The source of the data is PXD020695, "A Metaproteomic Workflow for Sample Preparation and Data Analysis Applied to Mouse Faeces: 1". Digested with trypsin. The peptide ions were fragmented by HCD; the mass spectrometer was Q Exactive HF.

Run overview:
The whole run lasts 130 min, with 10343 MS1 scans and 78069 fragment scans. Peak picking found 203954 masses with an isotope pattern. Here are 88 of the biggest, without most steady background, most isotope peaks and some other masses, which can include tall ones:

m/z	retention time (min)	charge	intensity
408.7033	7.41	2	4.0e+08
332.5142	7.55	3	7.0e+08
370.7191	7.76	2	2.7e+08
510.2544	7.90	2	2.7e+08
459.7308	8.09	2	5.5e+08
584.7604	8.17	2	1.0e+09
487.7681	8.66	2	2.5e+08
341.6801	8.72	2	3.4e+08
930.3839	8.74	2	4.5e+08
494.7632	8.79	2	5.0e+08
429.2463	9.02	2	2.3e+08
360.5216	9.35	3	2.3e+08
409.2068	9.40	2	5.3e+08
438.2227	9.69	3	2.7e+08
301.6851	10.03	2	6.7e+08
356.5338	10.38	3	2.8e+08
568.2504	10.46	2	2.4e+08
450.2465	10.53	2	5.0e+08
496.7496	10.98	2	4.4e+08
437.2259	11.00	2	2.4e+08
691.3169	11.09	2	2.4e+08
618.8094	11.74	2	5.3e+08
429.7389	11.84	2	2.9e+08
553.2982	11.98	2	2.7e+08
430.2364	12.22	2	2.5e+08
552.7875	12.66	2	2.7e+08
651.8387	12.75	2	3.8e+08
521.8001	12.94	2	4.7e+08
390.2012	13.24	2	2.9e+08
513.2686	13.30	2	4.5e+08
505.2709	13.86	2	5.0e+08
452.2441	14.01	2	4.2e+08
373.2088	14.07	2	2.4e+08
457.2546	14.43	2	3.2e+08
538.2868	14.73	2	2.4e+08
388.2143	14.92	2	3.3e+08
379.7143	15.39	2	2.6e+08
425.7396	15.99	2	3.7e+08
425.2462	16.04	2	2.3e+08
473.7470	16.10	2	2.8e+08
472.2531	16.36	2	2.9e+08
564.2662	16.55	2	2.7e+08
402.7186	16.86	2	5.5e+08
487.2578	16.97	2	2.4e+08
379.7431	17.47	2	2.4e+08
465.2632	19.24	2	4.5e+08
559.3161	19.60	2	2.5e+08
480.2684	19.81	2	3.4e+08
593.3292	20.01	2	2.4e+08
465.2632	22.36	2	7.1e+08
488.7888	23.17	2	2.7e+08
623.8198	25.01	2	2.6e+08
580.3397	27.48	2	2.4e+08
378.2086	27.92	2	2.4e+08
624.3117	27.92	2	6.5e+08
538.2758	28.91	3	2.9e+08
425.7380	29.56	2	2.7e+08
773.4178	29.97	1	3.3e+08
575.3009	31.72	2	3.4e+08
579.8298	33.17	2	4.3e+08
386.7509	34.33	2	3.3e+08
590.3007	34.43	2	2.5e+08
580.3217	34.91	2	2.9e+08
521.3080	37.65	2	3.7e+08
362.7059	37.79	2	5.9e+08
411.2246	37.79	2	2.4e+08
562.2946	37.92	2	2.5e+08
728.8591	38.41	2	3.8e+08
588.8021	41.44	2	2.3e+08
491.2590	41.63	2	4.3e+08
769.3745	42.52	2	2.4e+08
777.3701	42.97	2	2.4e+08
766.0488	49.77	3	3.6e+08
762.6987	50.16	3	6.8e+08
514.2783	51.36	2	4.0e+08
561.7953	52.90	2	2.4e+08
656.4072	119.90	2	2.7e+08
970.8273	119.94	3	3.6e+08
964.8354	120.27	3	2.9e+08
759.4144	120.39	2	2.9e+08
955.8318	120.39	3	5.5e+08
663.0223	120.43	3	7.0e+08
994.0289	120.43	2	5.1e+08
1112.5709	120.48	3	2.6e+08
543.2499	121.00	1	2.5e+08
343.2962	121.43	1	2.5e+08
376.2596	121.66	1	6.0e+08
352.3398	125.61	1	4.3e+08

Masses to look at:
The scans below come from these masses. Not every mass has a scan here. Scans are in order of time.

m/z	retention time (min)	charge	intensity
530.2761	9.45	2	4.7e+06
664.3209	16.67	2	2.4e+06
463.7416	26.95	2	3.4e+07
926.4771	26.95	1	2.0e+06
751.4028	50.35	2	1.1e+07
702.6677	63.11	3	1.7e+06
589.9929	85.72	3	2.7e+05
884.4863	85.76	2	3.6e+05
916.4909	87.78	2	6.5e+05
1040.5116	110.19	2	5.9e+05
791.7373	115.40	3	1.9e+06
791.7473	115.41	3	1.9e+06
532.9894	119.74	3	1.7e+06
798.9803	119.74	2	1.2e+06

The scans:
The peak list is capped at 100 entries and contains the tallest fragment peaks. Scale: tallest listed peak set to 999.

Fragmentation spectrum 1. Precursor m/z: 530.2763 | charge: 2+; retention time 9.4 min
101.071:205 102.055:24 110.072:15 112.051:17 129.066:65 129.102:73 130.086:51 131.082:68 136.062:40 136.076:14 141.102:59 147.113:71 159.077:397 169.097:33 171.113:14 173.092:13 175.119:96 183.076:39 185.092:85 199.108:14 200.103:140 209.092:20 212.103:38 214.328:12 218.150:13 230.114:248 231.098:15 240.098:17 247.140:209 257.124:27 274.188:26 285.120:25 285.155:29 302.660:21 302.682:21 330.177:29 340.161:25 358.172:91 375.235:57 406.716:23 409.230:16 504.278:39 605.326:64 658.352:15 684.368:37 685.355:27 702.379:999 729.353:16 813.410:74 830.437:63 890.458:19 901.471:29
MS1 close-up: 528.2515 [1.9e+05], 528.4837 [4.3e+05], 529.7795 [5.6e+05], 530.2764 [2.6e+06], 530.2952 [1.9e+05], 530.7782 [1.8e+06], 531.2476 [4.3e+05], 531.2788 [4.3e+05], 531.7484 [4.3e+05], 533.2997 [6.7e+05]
Interpreted peaks: 175.119 = y1 +R, 274.188 = y2 +V, 375.235 = y3 +T, 504.278 = y4 +E, 605.326 = y5 +T, 702.379 = y6 +P, 830.437 = y7 +Q, 901.471 = y8 +A, 159.077 = b2 +TG, 230.114 = b3 +A, 358.172 = b4 +Q, 684.368 = y6-H2O, 685.355 = y6-NH3, 813.410 = y7-NH3, 406.716 = y7-H2O 2+, 212.103 = b3-H2O, 340.161 = b4-H2O, 131.082 = a2, 330.177 = a4, 129.066 = GA internal, 171.113 = PT-CO internal, 199.108 = PT internal, 200.103 = AQ internal, 231.098 = TE internal, 257.124 = GAQ internal, 101.071 = Q immonium, 102.055 = E immonium
Proposed peptide: TGAQPTETVR
How sure: very high, 99%
Could also be: nothing close

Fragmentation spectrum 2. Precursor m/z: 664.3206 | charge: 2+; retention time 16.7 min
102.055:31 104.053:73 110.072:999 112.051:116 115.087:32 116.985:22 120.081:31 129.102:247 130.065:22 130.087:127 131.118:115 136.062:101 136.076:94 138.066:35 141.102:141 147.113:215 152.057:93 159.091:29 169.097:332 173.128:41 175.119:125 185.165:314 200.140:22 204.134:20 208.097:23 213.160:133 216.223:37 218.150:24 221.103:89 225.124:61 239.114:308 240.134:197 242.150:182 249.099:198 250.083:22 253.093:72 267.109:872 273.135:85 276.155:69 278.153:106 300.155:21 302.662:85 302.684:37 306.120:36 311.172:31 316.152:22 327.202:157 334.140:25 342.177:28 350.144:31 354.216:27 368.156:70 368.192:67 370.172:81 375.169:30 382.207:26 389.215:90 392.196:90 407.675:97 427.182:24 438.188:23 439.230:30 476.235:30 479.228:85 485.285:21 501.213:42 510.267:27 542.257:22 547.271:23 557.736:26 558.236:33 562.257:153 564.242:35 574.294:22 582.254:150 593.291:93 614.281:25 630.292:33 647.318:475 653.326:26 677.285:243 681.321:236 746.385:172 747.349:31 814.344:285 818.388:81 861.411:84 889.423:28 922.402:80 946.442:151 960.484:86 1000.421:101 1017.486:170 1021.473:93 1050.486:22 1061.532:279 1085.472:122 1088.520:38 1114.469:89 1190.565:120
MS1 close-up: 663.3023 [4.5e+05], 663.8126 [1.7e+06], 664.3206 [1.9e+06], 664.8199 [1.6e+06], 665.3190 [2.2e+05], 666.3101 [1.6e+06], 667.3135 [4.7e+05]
Interpreted peaks: none
Proposed peptide: no peptide assigned

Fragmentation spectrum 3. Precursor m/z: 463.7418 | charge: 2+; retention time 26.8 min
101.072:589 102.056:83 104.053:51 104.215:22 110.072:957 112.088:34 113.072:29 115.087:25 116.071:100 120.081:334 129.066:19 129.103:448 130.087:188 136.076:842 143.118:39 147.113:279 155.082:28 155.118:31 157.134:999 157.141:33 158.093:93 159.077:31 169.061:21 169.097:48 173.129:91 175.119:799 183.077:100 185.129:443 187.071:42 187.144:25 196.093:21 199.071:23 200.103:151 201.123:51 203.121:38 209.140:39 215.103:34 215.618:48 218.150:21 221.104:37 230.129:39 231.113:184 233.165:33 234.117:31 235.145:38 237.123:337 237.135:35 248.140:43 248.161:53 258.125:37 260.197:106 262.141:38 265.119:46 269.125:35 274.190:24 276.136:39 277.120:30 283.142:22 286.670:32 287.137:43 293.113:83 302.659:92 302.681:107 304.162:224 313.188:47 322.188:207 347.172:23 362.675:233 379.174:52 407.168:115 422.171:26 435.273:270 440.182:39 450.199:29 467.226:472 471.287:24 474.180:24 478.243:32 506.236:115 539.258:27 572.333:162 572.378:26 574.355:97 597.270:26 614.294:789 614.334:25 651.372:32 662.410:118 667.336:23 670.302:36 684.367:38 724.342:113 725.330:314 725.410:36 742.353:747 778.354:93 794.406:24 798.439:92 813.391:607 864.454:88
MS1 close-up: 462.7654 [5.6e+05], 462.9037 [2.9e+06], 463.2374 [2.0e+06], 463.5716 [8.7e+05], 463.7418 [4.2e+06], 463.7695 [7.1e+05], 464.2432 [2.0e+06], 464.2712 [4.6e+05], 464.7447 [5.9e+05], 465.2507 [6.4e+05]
Interpreted peaks: 175.119 = y1 +R, 304.162 = y2 +E, 467.226 = y3 +Y, 614.294 = y4 +F, 742.353 = y5 +Q, 813.391 = y6 +A, 185.129 = b2 +LA, 313.188 = b3 +Q, 158.093 = y1-NH3, 287.137 = y2-NH3, 450.199 = y3-NH3, 597.270 = y4-NH3, 724.342 = y5-H2O, 725.330 = y5-NH3, 362.675 = y5-H2O 2+, 157.134 = a2, 200.103 = AQ internal, 248.140 = QF-CO internal, 265.119 = YE-CO internal, 276.136 = QF internal, 293.113 = YE internal, 347.172 = AQF internal, 422.171 = FYE-H2O internal, 440.182 = FYE internal, 101.072 = Q immonium, 102.056 = E immonium, 112.088 = R-NH3 immonium, 120.081 = F immonium, 136.076 = Y immonium
Proposed peptide: LAQFYER
How sure: high, 95%
Could also be: nothing close

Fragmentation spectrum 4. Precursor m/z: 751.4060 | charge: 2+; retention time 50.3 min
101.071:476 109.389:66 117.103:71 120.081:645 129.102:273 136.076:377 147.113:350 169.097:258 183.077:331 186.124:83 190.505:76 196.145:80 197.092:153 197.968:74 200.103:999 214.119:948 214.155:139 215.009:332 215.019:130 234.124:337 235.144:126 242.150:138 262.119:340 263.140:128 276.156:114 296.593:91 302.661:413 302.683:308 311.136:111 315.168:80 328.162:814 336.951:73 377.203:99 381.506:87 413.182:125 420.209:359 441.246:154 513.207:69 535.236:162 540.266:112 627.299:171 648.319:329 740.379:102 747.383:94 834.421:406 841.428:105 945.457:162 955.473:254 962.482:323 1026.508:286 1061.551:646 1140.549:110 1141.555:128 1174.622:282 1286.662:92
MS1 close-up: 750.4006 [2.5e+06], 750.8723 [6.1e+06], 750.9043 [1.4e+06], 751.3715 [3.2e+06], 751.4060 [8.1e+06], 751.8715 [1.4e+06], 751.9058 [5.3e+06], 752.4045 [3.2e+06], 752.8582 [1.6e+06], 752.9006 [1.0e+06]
Interpreted peaks: 147.113 = y1 +K, 276.156 = y2 +E, 420.209 = y4 +SG, 535.236 = y5 +D, 648.319 = y6 +I, 747.383 = y7 +V, 834.421 = y8 +S, 962.482 = y9 +Q, 1061.551 = y10 +V, 1174.622 = y11 +I, 200.103 = b2 +AQ, 328.162 = b3 +Q, 441.246 = b4 +I, 129.102 = y1-H2O, 315.168 = y3-H2O, 945.457 = y9-NH3, 183.077 = b2-NH3, 311.136 = b3-NH3, 214.155 = QI-CO internal, 242.150 = QI internal, 101.071 = Q immonium
Proposed peptide: AQQIVQSVIDSGEK
How sure: high, 90%
Could also be: nothing close

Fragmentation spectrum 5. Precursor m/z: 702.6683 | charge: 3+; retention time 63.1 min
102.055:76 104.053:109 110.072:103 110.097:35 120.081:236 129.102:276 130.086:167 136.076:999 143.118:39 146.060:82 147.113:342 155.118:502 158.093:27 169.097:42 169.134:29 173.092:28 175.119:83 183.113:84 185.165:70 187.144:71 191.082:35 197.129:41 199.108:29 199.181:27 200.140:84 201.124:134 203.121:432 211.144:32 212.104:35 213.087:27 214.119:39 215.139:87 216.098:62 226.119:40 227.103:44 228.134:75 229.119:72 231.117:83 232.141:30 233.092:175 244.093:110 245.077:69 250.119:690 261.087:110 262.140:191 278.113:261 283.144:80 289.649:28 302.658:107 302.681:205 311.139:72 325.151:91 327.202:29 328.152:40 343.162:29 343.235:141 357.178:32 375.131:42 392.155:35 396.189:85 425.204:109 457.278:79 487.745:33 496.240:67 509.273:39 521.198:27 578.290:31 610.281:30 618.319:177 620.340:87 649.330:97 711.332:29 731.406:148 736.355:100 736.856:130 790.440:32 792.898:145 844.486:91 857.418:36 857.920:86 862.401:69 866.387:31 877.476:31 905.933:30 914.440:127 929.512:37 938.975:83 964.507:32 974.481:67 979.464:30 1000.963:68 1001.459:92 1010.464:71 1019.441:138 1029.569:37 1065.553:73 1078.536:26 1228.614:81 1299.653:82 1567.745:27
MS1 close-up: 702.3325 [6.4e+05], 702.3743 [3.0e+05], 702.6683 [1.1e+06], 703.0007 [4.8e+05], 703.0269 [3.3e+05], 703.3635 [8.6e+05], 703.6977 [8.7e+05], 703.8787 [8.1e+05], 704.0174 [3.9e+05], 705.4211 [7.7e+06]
Interpreted peaks: 147.113 = y1 +K, 262.140 = y2 +D, 425.204 = y3 +Y, 496.240 = y4 +A, 610.281 = y5 +N, 711.332 = y6 +T, 1010.464 = y9 +PAM, 736.355 = y13 2+, 792.898 = y14 2+ +L, 857.418 = y15 2+ +E, 914.440 = y16 2+ +N, 278.113 = b2 +NY, 392.155 = b3 +N, 521.198 = b4 +E, 129.102 = y1-H2O, 130.086 = y1-NH3, 1567.745 = y14-NH3, 905.933 = y16-NH3 2+, 261.087 = b2-NH3, 375.131 = b3-NH3, 250.119 = a2, 357.178 = NEL internal, 102.055 = E immonium, 104.053 = M immonium, 120.081 = F immonium, 136.076 = Y immonium, 736.856 = y13 2+ iso1, 857.920 = y15 2+ iso1
Proposed peptide: NYNELGTRFPAMTNAYDK isolated at M+1
How sure: very high, 99%
Could also be: nothing close

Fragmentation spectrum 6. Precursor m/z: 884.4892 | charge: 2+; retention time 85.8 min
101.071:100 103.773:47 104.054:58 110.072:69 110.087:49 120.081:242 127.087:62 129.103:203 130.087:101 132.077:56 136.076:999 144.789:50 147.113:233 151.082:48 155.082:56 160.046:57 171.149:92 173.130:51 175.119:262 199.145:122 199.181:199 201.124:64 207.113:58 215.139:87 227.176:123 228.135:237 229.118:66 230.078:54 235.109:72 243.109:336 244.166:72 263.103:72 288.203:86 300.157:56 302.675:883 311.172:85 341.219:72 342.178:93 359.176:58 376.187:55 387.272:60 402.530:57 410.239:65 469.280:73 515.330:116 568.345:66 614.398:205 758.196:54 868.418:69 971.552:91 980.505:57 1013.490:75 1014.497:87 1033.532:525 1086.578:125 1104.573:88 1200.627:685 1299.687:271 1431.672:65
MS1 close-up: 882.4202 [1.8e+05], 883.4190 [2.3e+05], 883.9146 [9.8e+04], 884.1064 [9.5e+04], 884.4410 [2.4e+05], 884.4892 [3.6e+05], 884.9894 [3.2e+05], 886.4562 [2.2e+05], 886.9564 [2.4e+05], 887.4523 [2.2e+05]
Interpreted peaks: 175.119 = y1 +R, 288.203 = y2 +I, 387.272 = y3 +V, 515.330 = y4 +Q, 614.398 = y5 +V, 971.552 = y8 +DEL, 1086.578 = y9 +D, 1200.627 = y10 +N, 1299.687 = y11 +V, 227.176 = b2 +IL, 341.219 = b3 +N, 469.280 = b4 +Q, 568.345 = b5 +V, 199.181 = a2, 342.178 = NQV internal, 101.071 = Q immonium
Proposed peptide: ILNQVNDDELVQVIR
How sure: very high, 99%
Could also be: nothing close

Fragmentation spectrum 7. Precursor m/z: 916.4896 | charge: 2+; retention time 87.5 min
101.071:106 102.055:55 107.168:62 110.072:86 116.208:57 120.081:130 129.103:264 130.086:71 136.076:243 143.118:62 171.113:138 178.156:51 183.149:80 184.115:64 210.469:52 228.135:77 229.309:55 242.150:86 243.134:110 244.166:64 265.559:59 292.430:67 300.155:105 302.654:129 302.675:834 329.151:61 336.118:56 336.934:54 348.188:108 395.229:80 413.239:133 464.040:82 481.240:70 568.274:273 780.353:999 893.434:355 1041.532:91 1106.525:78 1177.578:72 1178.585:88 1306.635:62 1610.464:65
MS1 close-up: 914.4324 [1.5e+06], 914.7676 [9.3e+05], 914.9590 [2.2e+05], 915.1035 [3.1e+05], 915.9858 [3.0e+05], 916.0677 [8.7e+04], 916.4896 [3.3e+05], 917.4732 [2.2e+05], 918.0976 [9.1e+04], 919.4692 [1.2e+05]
Interpreted peaks: 348.188 = y3 +NSK, 568.274 = y5 +GY, 780.353 = y7 +PD, 893.434 = y8 +L, 1177.578 = y11 +ANV, 171.113 = b2 +LG, 413.239 = b4 +LE, 129.103 = y1-H2O, 130.086 = y1-NH3, 395.229 = b4-H2O, 143.118 = a2, 242.150 = LQ internal, 243.134 = LE internal, 300.155 = GLE internal, 336.118 = DGY internal, 101.071 = Q immonium, 102.055 = E immonium, 136.076 = Y immonium, 1178.585 = y11 iso1
Proposed peptide: LGLELQANVLPDGYNSK isolated at M+1
How sure: moderate, 80%
Could also be: nothing close

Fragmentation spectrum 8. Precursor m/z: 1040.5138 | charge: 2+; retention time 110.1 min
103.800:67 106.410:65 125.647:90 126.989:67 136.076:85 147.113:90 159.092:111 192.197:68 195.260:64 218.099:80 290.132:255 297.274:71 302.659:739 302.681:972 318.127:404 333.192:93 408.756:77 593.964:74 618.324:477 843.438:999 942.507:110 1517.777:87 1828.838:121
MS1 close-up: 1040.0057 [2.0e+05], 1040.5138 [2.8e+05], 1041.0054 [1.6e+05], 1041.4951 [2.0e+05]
Interpreted peaks: 147.113 = y1 +K, 333.192 = y2 +W, 618.324 = y5 +PST, 843.438 = y8 +PGA, 942.507 = y9 +V, 318.127 = b2 +WM, 290.132 = a2, 159.092 = W immonium
Proposed peptide: WMLFDGGTQTVPGAPSTWK isolated at M+1
How sure: high, 90%
Could also be: nothing close

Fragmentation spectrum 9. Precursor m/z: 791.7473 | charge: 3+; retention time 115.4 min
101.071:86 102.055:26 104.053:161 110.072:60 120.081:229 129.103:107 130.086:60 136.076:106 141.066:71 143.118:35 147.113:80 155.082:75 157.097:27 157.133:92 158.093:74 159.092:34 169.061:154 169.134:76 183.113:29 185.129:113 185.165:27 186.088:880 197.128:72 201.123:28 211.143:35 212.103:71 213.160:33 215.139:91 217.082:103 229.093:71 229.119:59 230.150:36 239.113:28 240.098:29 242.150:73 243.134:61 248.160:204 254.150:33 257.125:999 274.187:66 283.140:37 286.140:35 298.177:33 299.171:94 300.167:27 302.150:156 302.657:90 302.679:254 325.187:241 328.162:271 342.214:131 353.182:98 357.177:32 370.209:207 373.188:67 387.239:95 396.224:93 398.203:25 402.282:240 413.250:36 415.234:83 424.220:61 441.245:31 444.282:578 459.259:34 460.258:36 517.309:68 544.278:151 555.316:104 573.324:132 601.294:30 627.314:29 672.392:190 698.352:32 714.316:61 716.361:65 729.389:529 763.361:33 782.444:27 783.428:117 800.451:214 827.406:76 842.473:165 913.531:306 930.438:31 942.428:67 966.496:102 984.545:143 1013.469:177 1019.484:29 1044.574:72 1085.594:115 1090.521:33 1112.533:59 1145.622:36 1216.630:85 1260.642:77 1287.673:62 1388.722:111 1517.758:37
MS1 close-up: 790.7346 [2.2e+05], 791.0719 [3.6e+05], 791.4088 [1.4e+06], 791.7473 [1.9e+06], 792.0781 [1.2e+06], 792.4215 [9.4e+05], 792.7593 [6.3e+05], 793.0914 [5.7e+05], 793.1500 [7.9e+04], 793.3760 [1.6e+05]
Interpreted peaks: 147.113 = y1 +K, 402.282 = y3 +VR, 517.309 = y4 +D, 729.389 = y6 +PD, 842.473 = y7 +L, 984.545 = y9 +AA, 1085.594 = y10 +T, 1216.630 = y11 +M, 1287.673 = y12 +A, 1388.722 = y13 +T, 1517.758 = y14 +E, 966.496 = y18 2+, 186.088 = b2 +AN, 257.125 = b3 +A, 370.209 = b4 +I, 441.245 = b5 +A, 129.103 = y1-H2O, 130.086 = y1-NH3, 169.061 = b2-NH3, 239.113 = b3-H2O, 240.098 = b3-NH3, 353.182 = b4-NH3, 424.220 = b5-NH3, 158.093 = a2, 342.214 = a4, 413.250 = a5, 155.082 = PG internal, 157.133 = AI-CO internal, 185.129 = AI internal, 211.143 = LP internal, 215.139 = IE-CO internal, 243.134 = IE internal, 299.171 = NAI internal, 302.150 = PGF internal, 373.188 = APGF internal, 415.234 = PGFI internal, 544.278 = PGFIE internal, 102.055 = E immonium, 104.053 = M immonium, 120.081 = F immonium
Proposed peptide: ANAIAPGFIETAMTAALPDDVRK isolated at M+1
How sure: very high, 99%
Could also be: nothing close

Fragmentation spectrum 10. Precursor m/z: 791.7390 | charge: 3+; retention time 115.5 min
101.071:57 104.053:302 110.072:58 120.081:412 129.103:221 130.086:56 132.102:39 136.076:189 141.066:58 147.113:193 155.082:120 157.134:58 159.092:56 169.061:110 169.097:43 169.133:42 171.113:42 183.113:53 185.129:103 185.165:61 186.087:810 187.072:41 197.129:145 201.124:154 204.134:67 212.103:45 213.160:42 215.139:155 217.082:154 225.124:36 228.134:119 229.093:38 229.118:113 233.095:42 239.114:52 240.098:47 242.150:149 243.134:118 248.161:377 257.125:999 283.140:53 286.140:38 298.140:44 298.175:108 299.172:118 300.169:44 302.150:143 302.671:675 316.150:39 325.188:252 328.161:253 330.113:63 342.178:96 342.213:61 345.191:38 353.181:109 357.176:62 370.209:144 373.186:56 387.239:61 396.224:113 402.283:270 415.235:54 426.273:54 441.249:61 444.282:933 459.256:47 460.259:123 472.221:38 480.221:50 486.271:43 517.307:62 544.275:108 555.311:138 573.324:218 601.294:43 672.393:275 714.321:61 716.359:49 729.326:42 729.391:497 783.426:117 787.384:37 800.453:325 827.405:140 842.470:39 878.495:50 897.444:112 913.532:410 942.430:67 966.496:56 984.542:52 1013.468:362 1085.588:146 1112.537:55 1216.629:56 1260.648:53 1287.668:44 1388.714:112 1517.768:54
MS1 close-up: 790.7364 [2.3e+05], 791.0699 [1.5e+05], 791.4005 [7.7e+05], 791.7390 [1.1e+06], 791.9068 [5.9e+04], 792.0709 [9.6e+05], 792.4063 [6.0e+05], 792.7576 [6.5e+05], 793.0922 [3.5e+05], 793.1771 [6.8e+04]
Interpreted peaks: 147.113 = y1 +K, 402.283 = y3 +VR, 517.307 = y4 +D, 729.391 = y6 +PD, 842.470 = y7 +L, 984.542 = y9 +AA, 1085.588 = y10 +T, 1216.629 = y11 +M, 1287.668 = y12 +A, 1517.768 = y14 +ET, 966.496 = y18 2+, 186.087 = b2 +AN, 257.125 = b3 +A, 370.209 = b4 +I, 441.249 = b5 +A, 1388.714 = b14, 129.103 = y1-H2O, 130.086 = y1-NH3, 169.061 = b2-NH3, 239.114 = b3-H2O, 240.098 = b3-NH3, 353.181 = b4-NH3, 342.213 = a4, 299.172 = NAI internal, 302.150 = PGF internal, 373.186 = APGF internal, 415.235 = PGFI internal, 544.275 = PGFIE internal, 104.053 = M immonium, 120.081 = F immonium
Proposed peptide: ANAIAPGFIETAMTAALPDDVRK isolated at M+1
How sure: high, 85%
Could also be: nothing close

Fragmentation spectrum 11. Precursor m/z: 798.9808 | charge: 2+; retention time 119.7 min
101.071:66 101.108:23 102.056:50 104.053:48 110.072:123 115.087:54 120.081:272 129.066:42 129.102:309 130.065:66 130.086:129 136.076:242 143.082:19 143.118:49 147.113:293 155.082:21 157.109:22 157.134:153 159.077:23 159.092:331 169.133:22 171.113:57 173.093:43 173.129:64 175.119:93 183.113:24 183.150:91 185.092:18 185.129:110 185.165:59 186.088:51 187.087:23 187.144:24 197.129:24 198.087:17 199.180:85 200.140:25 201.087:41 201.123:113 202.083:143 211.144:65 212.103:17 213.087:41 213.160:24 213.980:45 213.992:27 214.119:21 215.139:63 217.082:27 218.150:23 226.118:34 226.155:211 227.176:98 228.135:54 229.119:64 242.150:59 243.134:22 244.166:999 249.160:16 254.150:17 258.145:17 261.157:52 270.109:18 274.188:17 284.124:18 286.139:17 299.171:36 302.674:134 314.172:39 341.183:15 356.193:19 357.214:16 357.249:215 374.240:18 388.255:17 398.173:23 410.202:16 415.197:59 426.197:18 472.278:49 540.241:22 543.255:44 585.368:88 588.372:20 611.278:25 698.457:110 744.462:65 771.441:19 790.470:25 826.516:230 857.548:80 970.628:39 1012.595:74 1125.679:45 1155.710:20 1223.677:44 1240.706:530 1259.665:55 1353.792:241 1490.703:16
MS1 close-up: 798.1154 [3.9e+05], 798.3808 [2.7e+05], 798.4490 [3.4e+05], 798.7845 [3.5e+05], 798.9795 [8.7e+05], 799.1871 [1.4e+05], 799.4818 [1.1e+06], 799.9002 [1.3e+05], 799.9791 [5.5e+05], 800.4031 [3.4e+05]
Interpreted peaks: 147.113 = y1 +K, 244.166 = y2 +P, 357.249 = y3 +L, 472.278 = y4 +D, 771.441 = y6 +WL, 585.368 = b5, 698.457 = b6 +L, 826.516 = b7 +Q, 1012.595 = b8 +W, 1125.679 = b9 +L, 1240.706 = b10 +D, 1353.792 = b11 +L, 129.102 = y1-H2O, 130.086 = y1-NH3, 226.155 = y2-H2O, 1223.677 = b10-NH3, 790.470 = parent-NH3 2+, 183.150 = LP-CO internal, 187.144 = IT-CO internal, 197.129 = IT-H2O internal, 199.180 = LL-CO internal, 201.123 = LD-CO internal, 211.144 = LP internal, 215.139 = IT internal, 227.176 = LL internal, 229.119 = LD internal, 242.150 = LQ internal, 415.197 = WLD internal, 543.255 = QWLD internal, 101.071 = Q immonium, 101.108 = K immonium, 159.092 = W immonium
Proposed peptide: RITTLLQWLDLPK
How sure: very high, 99%
Could also be: nothing close

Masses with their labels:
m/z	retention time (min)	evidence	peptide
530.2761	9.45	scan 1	TGAQPTETVR
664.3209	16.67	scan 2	not assigned
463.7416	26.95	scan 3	LAQFYER
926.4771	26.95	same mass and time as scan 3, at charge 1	LAQFYER
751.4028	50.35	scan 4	AQQIVQSVIDSGEK
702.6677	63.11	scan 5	NYNELGTRFPAMTNAYDK isolated at M+1
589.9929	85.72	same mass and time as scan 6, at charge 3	ILNQVNDDELVQVIR
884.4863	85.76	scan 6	ILNQVNDDELVQVIR
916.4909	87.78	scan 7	LGLELQANVLPDGYNSK isolated at M+1 (uncertain)
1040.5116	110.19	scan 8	WMLFDGGTQTVPGAPSTWK isolated at M+1
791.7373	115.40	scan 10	ANAIAPGFIETAMTAALPDDVRK isolated at M+1
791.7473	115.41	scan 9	ANAIAPGFIETAMTAALPDDVRK isolated at M+1
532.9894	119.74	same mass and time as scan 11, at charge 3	RITTLLQWLDLPK
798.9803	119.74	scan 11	RITTLLQWLDLPK